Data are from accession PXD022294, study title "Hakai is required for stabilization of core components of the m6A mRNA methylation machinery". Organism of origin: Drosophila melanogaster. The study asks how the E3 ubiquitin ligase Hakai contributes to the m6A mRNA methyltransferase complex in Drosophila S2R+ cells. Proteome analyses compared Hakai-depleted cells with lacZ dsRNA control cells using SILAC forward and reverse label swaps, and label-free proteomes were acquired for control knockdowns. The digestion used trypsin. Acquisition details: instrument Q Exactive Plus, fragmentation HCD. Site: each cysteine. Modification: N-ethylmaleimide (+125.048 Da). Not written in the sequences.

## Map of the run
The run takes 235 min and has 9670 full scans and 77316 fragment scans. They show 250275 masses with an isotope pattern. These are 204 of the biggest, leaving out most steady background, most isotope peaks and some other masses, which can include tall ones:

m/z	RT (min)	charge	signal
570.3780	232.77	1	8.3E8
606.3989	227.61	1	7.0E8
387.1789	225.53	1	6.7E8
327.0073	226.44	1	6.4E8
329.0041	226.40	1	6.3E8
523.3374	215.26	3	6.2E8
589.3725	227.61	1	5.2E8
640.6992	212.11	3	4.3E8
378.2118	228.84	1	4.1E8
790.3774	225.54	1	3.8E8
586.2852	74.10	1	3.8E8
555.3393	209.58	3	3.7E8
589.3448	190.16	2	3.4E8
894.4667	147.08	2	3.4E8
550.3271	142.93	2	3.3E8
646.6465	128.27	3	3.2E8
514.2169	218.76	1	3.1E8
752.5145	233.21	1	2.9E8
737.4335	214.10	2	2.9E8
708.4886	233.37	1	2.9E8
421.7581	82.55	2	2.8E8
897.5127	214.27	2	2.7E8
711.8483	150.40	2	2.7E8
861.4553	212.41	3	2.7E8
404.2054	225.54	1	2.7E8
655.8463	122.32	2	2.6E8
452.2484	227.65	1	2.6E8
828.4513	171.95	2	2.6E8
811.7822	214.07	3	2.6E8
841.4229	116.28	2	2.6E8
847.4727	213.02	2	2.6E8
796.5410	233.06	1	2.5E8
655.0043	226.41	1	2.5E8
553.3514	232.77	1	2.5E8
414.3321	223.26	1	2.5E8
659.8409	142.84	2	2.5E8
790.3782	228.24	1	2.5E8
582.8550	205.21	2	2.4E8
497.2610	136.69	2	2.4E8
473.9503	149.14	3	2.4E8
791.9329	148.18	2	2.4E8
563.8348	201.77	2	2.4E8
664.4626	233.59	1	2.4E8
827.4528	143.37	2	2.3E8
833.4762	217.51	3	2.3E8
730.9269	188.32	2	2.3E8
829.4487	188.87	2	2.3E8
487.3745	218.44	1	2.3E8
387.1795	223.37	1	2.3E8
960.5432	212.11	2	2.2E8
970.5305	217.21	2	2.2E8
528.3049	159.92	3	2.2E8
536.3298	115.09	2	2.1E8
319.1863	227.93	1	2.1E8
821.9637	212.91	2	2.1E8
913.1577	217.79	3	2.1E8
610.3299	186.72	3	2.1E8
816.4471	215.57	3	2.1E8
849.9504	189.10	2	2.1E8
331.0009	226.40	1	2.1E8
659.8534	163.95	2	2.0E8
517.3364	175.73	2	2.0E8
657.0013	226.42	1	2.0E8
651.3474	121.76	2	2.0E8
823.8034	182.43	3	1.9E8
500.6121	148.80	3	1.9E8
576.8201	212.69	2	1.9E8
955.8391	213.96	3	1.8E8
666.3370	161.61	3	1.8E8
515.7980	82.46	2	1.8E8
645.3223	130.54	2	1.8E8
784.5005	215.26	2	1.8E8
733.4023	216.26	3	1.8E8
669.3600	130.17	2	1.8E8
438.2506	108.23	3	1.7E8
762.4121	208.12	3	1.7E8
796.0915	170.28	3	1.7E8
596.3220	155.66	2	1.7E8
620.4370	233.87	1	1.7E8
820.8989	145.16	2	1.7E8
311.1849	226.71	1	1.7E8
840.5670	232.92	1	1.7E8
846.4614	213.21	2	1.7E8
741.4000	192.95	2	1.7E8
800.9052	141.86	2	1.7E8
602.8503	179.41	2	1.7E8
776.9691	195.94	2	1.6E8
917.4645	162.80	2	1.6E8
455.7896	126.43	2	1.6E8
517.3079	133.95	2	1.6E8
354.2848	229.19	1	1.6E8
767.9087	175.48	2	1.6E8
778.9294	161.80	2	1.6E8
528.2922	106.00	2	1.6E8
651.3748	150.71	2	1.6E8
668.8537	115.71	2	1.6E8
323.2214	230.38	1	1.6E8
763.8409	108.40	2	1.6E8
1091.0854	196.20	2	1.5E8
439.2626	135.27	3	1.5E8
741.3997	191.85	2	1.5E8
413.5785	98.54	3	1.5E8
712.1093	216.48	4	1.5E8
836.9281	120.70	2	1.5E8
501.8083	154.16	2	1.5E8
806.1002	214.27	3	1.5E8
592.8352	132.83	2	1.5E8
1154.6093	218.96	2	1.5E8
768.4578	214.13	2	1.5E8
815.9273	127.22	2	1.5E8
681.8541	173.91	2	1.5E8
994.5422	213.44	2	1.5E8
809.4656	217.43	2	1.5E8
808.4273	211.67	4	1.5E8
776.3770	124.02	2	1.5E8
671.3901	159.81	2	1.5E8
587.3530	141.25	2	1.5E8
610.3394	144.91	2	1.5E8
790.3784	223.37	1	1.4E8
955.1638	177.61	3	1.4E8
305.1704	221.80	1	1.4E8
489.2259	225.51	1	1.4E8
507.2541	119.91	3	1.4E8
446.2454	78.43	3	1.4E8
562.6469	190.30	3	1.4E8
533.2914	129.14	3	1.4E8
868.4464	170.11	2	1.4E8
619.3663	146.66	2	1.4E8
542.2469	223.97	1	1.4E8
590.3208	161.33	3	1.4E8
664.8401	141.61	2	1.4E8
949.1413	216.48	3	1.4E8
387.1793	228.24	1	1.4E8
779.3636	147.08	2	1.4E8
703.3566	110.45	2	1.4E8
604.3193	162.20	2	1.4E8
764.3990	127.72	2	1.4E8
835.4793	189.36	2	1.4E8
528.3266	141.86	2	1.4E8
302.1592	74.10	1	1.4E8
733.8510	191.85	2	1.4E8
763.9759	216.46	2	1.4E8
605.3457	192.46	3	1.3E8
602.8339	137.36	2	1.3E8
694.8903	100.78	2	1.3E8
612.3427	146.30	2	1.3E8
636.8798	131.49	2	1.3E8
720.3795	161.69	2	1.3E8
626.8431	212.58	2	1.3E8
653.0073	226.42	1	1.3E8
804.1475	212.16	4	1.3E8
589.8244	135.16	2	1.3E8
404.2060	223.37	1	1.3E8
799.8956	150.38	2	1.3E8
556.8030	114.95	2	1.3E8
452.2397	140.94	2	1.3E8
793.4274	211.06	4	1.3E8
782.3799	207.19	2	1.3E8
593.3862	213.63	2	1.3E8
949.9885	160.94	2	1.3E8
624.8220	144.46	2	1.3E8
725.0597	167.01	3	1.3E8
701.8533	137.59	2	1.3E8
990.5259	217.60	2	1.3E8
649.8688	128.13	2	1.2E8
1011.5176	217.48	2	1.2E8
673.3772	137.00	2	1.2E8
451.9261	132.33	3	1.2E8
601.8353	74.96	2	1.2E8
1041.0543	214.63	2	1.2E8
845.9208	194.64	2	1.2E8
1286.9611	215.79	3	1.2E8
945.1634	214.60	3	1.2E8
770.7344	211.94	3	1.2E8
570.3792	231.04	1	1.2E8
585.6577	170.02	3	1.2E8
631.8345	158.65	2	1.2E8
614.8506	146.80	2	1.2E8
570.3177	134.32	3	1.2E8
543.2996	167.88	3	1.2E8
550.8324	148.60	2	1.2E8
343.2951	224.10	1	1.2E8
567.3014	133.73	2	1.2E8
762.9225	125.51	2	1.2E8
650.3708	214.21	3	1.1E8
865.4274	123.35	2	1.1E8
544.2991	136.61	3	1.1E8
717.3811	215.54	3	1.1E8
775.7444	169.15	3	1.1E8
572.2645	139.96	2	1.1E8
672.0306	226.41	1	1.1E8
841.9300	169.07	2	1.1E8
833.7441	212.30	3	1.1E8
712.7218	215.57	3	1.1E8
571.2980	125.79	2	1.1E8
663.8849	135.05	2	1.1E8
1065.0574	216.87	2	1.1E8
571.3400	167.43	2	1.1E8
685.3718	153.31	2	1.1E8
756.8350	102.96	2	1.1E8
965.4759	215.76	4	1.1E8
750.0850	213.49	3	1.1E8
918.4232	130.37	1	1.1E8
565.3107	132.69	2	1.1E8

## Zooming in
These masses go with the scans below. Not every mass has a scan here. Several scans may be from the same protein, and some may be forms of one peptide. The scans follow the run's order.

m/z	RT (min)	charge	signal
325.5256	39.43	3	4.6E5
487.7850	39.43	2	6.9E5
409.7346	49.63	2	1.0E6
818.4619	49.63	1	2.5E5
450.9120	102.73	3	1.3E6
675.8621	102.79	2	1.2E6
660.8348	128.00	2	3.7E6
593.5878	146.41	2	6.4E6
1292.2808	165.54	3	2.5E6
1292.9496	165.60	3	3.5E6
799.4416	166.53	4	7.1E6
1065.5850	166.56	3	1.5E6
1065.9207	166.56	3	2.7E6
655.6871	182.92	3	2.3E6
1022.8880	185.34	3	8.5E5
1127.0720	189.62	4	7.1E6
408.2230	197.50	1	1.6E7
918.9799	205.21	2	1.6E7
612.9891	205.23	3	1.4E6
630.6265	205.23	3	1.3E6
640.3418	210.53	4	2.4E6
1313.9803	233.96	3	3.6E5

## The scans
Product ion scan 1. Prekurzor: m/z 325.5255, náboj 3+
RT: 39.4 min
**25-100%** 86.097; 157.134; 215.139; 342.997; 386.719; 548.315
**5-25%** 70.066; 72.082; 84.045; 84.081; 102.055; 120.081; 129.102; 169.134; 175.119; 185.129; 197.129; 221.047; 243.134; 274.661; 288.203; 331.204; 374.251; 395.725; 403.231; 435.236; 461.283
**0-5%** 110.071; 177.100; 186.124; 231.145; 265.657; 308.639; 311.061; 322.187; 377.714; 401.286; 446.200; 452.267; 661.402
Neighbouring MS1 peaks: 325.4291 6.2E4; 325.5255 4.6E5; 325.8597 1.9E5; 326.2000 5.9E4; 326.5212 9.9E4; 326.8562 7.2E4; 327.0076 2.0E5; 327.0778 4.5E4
Peptide: AIELSSAKR (0.99)
Peak identities: imm. L/I 86.097, a2 157.134, y7-H2O++ 386.719, y5 548.315, internal-IE-CO 215.139, y1 175.119, y5++ 274.661, y7++ 395.725, b2 185.129, y6++ 331.204, imm. E-H2O 84.045, internal-IE 243.134, imm. K-NH3 84.081, y4 461.283, imm. E 102.055, y3 374.251, y4++ 231.145, y6 661.402, y5-H2O++ 265.657, y8++ 452.267

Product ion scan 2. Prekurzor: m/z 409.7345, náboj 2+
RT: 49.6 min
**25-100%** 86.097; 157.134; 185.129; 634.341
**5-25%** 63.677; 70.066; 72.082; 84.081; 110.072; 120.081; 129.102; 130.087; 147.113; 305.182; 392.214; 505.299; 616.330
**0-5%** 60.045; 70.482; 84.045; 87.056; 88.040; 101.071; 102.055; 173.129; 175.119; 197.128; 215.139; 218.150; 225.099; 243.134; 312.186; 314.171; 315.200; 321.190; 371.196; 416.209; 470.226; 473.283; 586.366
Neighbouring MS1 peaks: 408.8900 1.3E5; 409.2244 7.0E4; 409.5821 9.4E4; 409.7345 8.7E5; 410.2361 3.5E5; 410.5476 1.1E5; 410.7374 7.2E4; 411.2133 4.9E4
Compared with scan 1, this peptide measures about 156.10 Da lighter. Recurring here: scan 1's b2. Shifted by that mass: scan 1's y3 to 218.150 (y2 here), y4 to 305.182 (y3 here), y5 to 392.214 (y4 here), y6 to 505.299 (y5 here).
Peptide: AIELSSAK (0.99)
Peak identities: a2 157.134, imm. L/I 86.097, y6 634.341, b2 185.129, y1-H2O 129.102, y5 505.299, y1 147.113, imm. K-NH3 84.081, y4 392.214, y6-H2O 616.330, y1-NH3 130.087, y3 305.182, y2 218.150, imm. E 102.055, internal-IE-CO 215.139, b3 314.171, internal-IE 243.134, imm. E-H2O 84.045, imm. S 60.045

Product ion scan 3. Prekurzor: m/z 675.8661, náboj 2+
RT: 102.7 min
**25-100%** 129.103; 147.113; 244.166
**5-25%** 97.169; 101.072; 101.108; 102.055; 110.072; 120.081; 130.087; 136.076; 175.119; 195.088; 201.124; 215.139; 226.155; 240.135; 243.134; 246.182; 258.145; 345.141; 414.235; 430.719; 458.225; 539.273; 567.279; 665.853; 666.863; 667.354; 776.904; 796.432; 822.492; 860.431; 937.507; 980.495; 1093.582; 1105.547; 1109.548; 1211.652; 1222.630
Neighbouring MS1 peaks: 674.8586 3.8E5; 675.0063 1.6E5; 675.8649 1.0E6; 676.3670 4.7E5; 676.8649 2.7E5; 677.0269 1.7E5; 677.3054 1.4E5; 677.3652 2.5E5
Peptide: KLGDTGVIFGSEK (0.90)
Peak identities: y1-H2O 129.103, y1 147.113, y11 1109.548, y1-NH3 130.087, p-NH3++ 667.354, y12 1222.630, imm. F 120.081, p-H2O++ 666.863, imm. E 102.055, y5 567.279, y9 937.507, y2-H2O 258.145, a1 101.108, b4 414.235

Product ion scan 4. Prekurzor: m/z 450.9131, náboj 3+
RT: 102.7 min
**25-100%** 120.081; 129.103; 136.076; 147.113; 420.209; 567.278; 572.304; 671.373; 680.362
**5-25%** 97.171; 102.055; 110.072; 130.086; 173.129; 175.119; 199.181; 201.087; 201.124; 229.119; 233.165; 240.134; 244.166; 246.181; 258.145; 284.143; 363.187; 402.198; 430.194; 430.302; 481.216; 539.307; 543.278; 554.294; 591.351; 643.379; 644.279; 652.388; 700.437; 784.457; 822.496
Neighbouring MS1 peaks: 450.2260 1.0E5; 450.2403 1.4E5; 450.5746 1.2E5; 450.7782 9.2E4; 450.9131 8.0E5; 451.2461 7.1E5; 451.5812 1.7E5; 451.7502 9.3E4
Peptide: KLGDTGVIFGSEK (0.99)
Peak identities: imm. F 120.081, y5 567.278, b7 671.373, y4 420.209, y1-H2O 129.103, b6 572.304, y6 680.362, y1 147.113, imm. E 102.055, y1-NH3 130.086, b8 784.457, b5++ 258.145, y3 363.187, y4-H2O 402.198, b6-H2O 554.294, a7 643.379, y5++ 284.143

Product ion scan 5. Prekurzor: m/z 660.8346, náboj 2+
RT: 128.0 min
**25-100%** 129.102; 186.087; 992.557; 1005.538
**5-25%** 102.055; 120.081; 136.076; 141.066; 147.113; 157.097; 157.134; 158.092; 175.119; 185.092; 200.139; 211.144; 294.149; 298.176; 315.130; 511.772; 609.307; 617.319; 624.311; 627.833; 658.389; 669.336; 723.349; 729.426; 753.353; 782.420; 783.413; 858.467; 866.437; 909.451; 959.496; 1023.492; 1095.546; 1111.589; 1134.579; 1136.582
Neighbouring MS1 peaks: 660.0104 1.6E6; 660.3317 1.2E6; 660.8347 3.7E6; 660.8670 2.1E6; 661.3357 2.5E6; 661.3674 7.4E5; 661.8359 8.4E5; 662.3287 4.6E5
Peptide: SPLNSVNPFAM(ox)K (0.99)
Peak identities: y1-H2O 129.102, b2 185.092, y5 609.307, a2 157.097, y1 147.113, imm. F 120.081, y9 1023.492, y8 909.451, y6 723.349, y9-CH4SO 959.496, y2 294.149, b3 298.176, y10 1136.582, y11++ 617.319

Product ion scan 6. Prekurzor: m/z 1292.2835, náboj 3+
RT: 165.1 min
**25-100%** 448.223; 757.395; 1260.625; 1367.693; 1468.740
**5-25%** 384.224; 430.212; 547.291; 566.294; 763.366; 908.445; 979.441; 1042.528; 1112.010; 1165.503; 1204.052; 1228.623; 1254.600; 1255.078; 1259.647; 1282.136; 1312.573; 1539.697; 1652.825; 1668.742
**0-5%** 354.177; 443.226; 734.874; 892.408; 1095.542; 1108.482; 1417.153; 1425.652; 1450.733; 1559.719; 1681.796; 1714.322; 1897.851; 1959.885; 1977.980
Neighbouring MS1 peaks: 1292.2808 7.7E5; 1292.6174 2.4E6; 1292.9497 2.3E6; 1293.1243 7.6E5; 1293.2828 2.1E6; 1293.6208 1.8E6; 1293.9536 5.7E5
Peptide: AAAASAASRPSTPDITPSPLDTQENIFGESESEVPM(ox)GK (0.99)
Peak identities: y4 448.223, b16 1468.740, b9 757.395, b15 1367.693, b12 1042.528, y12 1312.573, y11 1165.503, y22++ 1204.052, b14 1254.600, b18 1652.825, y4-CH4SO 384.224, y9 979.441, y5 547.291, y7 763.366, y20++ 1112.010, y4-H2O 430.212, y14 1539.697, b26++ 1282.136, y15 1668.742, b16-H2O 1450.733, y17 1897.851, b23-NH3++ 1095.542, y26++ 1417.153, y8 892.408, b5-H2O 354.177, y13 1425.652, b6 443.226, y29++ 1559.719, b21 1977.980, b34++ 1714.322, y10 1108.482, b16++ 734.874

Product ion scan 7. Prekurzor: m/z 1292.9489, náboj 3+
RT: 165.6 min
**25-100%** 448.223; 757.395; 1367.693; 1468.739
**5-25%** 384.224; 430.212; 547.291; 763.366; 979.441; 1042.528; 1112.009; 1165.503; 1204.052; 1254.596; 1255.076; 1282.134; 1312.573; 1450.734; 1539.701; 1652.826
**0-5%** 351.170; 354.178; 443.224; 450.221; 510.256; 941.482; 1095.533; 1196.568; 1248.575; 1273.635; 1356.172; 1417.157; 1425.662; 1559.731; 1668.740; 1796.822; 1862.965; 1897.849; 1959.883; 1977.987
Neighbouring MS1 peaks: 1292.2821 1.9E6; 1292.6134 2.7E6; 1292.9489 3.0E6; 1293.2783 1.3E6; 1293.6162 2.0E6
Peptide: AAAASAASRPSTPDITPSPLDTQENIFGESESEVPM(ox)GK with an M+2 precursor (0.99)
Peak identities: y4 448.223, b16 1468.739, b9 757.395, b15 1367.693, y12 1312.573, b12 1042.528, y22++ 1204.052, y11 1165.503, b18 1652.826, y4-CH4SO 384.224, y5 547.291, y9 979.441, y20++ 1112.009, y7 763.366, b26++ 1282.134, y14 1539.701, b16-H2O 1450.734, y4-H2O 430.212, y12-CH4SO 1248.575, y26++ 1417.157, b21 1977.987, y13 1425.662, b23-NH3++ 1095.533, b20 1862.965, b6 443.224, y15 1668.740, b5-H2O 354.178, y29++ 1559.731, b11 941.482, internal-PSPLD 510.256, y17 1897.849, y3 351.170

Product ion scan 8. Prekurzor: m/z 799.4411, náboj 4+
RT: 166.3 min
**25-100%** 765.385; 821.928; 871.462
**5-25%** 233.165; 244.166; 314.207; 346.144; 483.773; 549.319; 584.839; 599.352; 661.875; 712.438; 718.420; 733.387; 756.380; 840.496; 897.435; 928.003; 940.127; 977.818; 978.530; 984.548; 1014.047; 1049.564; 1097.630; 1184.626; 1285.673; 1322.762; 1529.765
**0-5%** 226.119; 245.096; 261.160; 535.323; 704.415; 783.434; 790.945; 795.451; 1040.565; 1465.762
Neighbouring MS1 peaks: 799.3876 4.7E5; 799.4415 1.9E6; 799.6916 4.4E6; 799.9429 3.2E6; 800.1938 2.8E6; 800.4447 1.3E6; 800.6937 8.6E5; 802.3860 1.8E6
Peptide: KQQTLLGASGIAATIVLPM(ox)TPTSASQSGPKPK (0.90)
Peak identities: y15++ 765.385, y17++ 871.462, y16++ 821.928, b10 984.548, y15 1529.765, y12 1184.626, y15-CH4SO++ 733.387, y18++ 928.003, b14-H2O++ 661.875, y19++ 978.530, y20++ 1014.047, b11 1097.630, y21++ 1049.564, y15-H2O++ 756.380, b6 712.438, y13 1285.673, y2 244.166, internal-PM(ox)T 346.144, b12++ 584.839, b10-H2O++ 483.773, b8 840.496, b5 599.352, b15-H2O++ 718.420, b11++ 549.319, internal-TIV 314.207, internal-PM(ox) 245.096, y21-H2O++ 1040.565, y15-CH4SO 1465.762

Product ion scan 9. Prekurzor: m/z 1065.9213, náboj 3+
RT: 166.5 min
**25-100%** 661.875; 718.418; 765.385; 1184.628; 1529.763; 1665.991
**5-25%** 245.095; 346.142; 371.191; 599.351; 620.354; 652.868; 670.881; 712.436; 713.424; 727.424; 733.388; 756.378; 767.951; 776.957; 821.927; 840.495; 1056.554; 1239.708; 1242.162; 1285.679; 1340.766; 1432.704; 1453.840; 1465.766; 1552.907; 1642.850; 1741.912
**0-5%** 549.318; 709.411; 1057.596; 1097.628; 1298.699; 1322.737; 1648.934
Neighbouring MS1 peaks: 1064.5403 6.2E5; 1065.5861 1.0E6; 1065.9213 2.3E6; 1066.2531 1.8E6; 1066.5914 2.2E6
Peptide: KQQTLLGASGIAATIVLPM(ox)TPTSASQSGPKPK with an M+1 precursor (0.90)
Peak identities: y15 1529.763, y15++ 765.385, b15-H2O++ 718.418, b17 1665.991, b14-H2O++ 661.875, y12 1184.628, y15-CH4SO 1465.766, b14++ 670.881, y16 1642.850, y16++ 821.927, b16++ 776.957, b16 1552.907, y15-CH4SO++ 733.388, y17 1741.912, b15++ 727.424, b16-H2O++ 767.951, b6 712.436, internal-PM(ox)T 346.142, y26++ 1242.162, b8 840.495, y13 1285.679, b5 599.351, b15 1453.840, b14 1340.766, y14 1432.704, y15-H2O++ 756.378, internal-PM(ox) 245.095, b13 1239.708, b13++ 620.354, b11 1097.628, b14-H2O 1322.737, b11++ 549.318, y27++ 1298.699

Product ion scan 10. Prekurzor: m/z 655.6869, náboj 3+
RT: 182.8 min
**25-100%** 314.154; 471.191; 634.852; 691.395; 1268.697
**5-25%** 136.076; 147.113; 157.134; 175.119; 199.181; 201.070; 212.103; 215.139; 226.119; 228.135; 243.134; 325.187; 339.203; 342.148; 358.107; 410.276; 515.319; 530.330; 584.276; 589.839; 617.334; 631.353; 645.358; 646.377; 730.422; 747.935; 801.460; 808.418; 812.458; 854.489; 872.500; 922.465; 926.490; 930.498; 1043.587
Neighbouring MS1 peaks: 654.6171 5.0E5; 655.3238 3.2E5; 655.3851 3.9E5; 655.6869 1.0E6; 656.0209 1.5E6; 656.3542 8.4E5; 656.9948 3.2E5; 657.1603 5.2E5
Peptide: LCELLPQLEAVQEARK (0.99)
Peak identities: y11++ 634.852, a2 314.154, b3 471.191, y12++ 691.395, y11 1268.697, b2 342.148, y14++ 812.458, internal-PQ 226.119, internal-CE 358.107, internal-EL 243.134, b7 922.465, y9 1043.587, y7 801.460, y8 930.498, b4 584.276, y5 631.353, internal-EL-CO 215.139, y13++ 747.935, y1 147.113, y6 730.422, y15++ 926.490, internal-VQ 228.135, internal-LPQ 339.203

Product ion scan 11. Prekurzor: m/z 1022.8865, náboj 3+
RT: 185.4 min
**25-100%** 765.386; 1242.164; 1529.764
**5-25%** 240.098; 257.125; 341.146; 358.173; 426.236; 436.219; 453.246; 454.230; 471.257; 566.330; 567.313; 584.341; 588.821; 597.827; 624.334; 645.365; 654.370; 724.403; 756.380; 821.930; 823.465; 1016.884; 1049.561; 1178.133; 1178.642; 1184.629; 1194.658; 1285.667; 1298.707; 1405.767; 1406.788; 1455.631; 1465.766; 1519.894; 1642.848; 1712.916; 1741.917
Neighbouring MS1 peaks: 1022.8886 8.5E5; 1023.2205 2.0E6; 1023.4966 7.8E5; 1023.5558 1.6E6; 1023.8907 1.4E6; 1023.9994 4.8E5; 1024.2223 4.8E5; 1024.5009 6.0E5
Relative to scan 8, the neutral mass is about 128.10 Da lighter. Shared peaks include scan 8's y12, y13, y15, y15++, y16++ and y21++. Moved by the same mass: scan 8's b5 to 471.257 (b4 here), b6 to 584.341 (b5 here).
Peptide: QQTLLGASGIAATIVLPM(ox)TPTSASQSGPKPK (0.90)
Peak identities: y15 1529.764, y15++ 765.386, y26++ 1242.164, b4-NH3 454.230, y15-CH4SO 1465.766, y12 1184.629, y16 1642.848, b3-NH3 341.146, b2 257.125, y17 1741.917, y27++ 1298.707, y16++ 821.930, y24++ iso1 1178.642, b2-NH3 240.098, b6-NH3 624.334, b5-NH3 567.313, y29++ 1405.767, b5-H2O 566.330, p-H2O+++ 1016.884, b3 358.173, b13-H2O 1194.658, b4-H2O 453.246, b5 584.341, b4 471.257, b16-H2O 1519.894, y7-NH3 724.403, y24++ 1178.133, y15-H2O++ 756.380, y13 1285.667, y21++ 1049.561

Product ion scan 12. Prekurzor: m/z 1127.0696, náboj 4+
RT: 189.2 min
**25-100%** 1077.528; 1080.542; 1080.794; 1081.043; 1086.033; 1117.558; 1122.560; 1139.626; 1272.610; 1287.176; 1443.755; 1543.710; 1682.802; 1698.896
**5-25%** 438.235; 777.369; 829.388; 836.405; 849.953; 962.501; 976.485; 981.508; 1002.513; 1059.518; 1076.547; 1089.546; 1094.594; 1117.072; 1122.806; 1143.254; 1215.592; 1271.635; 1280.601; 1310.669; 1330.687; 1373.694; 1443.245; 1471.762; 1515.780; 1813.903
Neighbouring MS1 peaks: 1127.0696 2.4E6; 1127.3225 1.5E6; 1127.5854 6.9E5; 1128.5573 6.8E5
Peptide: none found

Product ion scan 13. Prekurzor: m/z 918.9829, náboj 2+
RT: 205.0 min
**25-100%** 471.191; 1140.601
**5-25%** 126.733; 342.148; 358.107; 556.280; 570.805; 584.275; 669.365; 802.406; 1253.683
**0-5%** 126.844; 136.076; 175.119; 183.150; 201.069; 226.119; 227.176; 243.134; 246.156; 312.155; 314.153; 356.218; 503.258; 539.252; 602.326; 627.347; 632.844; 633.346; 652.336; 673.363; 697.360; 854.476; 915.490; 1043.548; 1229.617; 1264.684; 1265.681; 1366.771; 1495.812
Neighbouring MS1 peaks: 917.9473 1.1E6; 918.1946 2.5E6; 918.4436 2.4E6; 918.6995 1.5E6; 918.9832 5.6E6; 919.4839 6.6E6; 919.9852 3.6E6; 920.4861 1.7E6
Relative to scan 10, this peptide measures about 128.09 Da lighter. Shared peaks include scan 10's b2, b3 and b4. Shifted by that mass: that scan's y5 to 503.258 (y4 here), y6 to 602.326 (y5 here), y7 to 673.363 (y6 here), y8 to 802.406 (y7 here), y9 to 915.490 (y8 here).
Peptide: LCELLPQLEAVQEAR (0.99)
Peak identities: y10 1140.601, b3 471.191, b4 584.275, b2 342.148, y10++ 570.805, y11 1253.683, internal-CE 358.107, a5 669.365, a4 556.280, y7 802.406, a2 314.153, y8 915.490, y6 673.363, b5 697.360, internal-EL 243.134, y4 503.258, y12 1366.771, internal-PQ 226.119, y9 1043.548, internal-ELL 356.218, y13 1495.812, y2 246.156, y1 175.119, y5 602.326, internal-LL 227.176, y11++ 627.347

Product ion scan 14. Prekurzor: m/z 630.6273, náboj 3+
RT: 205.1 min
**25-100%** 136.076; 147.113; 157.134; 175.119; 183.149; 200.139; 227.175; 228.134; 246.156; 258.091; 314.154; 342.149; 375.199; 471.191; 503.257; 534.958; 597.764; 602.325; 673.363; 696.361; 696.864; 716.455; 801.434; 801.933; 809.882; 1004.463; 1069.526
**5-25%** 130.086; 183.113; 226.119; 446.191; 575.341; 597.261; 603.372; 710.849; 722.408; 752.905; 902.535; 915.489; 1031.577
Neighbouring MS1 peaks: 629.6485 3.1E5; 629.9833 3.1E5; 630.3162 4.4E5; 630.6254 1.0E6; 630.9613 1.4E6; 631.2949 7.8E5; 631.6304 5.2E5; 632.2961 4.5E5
Against scan 13, this peptide measures about 52.91 Da heavier. Recurring here: that scan's b2, b3, y1, y2, y4, y5 and y6. Moved by the same mass, divided by the ion's charge: scan 13's y10++ to 597.261.
Peptide: LCELLPQLEAVQEAR with an iron(III) ion in place of three protons (+52.911 Da) (unlocalised) (0.90)
Peak identities: y6 673.363, y4 503.257, y1 175.119, y2 246.156, a2 314.154, b3 471.191, y5 602.325, b2 342.149, y3 375.199, y10++ 597.261

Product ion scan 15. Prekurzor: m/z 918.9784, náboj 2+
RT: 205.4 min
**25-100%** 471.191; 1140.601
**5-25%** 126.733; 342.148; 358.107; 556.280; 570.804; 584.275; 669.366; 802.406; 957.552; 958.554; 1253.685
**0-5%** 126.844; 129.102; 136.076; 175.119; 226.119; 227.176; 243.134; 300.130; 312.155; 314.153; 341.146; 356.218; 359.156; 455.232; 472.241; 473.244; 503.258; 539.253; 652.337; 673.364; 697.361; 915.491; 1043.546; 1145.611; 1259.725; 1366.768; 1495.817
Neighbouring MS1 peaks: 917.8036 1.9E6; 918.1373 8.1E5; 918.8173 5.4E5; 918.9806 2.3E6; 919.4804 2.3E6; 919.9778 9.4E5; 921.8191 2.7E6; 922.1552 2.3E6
The same precursor as scan 13 and at about the same time. The peaks in common include scan 13's y7, y8, y9, y10, y10++, y11, y12 and y13.
Peptide: LCELLPQLEAVQEAR (0.99)
Peak identities: y10 1140.601, b3 471.191, b4 584.275, b2 342.148, y11 1253.685, y10++ 570.804, internal-CE 358.107, a5 669.366, a4 556.280, y7 802.406, y8 915.491, b5 697.361, a2 314.153, y6 673.364, internal-EL 243.134, internal-PQ 226.119, y12 1366.768, y1 175.119, internal-ELL 356.218, y9 1043.546, y13 1495.817, y4 503.258, internal-LL 227.176

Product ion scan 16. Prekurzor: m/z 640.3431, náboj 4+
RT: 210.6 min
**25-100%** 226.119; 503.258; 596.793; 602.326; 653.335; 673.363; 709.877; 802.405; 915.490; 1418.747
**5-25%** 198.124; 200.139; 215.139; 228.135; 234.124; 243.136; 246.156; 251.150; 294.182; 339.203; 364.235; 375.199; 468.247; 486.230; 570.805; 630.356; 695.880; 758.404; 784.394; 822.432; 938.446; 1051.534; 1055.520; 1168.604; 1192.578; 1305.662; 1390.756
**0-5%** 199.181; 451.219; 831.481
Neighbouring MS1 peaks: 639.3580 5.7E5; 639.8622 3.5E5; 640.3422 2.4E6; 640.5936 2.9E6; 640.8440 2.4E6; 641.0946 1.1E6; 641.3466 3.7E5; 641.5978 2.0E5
Relative to scan 13, this peptide measures about 721.39 Da heavier. Shared peaks include that scan's y2, y4, y5, y6, y7, y8 and y10++. Moved by the same mass: that scan's b3 to 1192.578 (b9 here), b4 to 1305.662 (b10 here), b5 to 1418.747 (b11 here).
Peptide: IHLSDRLCELLPQLEAVQEAR (0.99)
Peak identities: b10++ 653.335, b11++ 709.877, y6 673.363, y7 802.405, b11 1418.747, internal-PQ 226.119, y4 503.258, b9++ 596.793, y5 602.326, y8 915.490, b13++ 822.432, b10 1305.662, y2 246.156, b2 251.150, y3 375.199, internal-VQ-CO 200.139, b9 1192.578, internal-LPQ 339.203, b12++ 758.404, y4-NH3 486.230, internal-EL 243.136, internal-VQ 228.135, internal-PQ-CO 198.124, internal-PQLE 468.247, y10++ 570.805, b3 364.235, internal-EL-CO 215.139, y7-H2O 784.394, a11 1390.756

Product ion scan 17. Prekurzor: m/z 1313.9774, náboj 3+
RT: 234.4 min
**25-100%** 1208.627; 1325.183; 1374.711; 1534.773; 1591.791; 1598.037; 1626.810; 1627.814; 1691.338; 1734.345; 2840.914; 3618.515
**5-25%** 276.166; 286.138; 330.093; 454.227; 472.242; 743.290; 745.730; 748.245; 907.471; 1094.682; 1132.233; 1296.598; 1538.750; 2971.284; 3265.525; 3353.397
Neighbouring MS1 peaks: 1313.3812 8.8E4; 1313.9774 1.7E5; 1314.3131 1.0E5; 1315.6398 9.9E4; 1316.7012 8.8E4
Peptide: unassigned

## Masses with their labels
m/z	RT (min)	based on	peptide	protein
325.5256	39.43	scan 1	AIELSSAKR	Ctf4
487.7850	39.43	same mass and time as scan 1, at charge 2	AIELSSAKR	Ctf4
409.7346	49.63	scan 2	AIELSSAK	Ctf4
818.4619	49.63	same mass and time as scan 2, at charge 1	AIELSSAK	Ctf4
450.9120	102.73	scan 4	KLGDTGVIFGSEK	Ctf4
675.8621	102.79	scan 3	KLGDTGVIFGSEK	Ctf4
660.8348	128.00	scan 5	SPLNSVNPFAM(ox)K	Ctf4
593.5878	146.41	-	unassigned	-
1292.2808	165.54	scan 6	AAAASAASRPSTPDITPSPLDTQENIFGESESEVPM(ox)GK	Ctf4
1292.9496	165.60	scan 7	AAAASAASRPSTPDITPSPLDTQENIFGESESEVPM(ox)GK with an M+2 precursor	Ctf4
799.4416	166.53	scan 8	KQQTLLGASGIAATIVLPM(ox)TPTSASQSGPKPK	Ctf4
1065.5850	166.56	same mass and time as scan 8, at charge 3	KQQTLLGASGIAATIVLPM(ox)TPTSASQSGPKPK	Ctf4
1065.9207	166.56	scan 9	KQQTLLGASGIAATIVLPM(ox)TPTSASQSGPKPK with an M+1 precursor	Ctf4
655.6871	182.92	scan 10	LCELLPQLEAVQEARK	Ctf4
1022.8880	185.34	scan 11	QQTLLGASGIAATIVLPM(ox)TPTSASQSGPKPK	Ctf4
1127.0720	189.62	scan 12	unassigned	-
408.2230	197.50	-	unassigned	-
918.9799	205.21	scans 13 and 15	LCELLPQLEAVQEAR	Ctf4
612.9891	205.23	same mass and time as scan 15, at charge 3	LCELLPQLEAVQEAR	Ctf4
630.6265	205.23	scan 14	LCELLPQLEAVQEAR and an iron(III) ion in place of three protons (+52.911 Da), position not fixed by the fragments	Ctf4
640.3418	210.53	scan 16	IHLSDRLCELLPQLEAVQEAR	Ctf4
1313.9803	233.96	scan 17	unassigned	-

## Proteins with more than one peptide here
- Scans 1, 2, 3, 4, 5, 6, 7, 8, 9, 10, 11, 13, 14, 15 and 16: 10 peptides of Chromosome transmission fidelity 4 (Ctf4, Q494K2). These scans cover residues 745-806, 821-858, 864-875 and 877-889 of its 895 residues.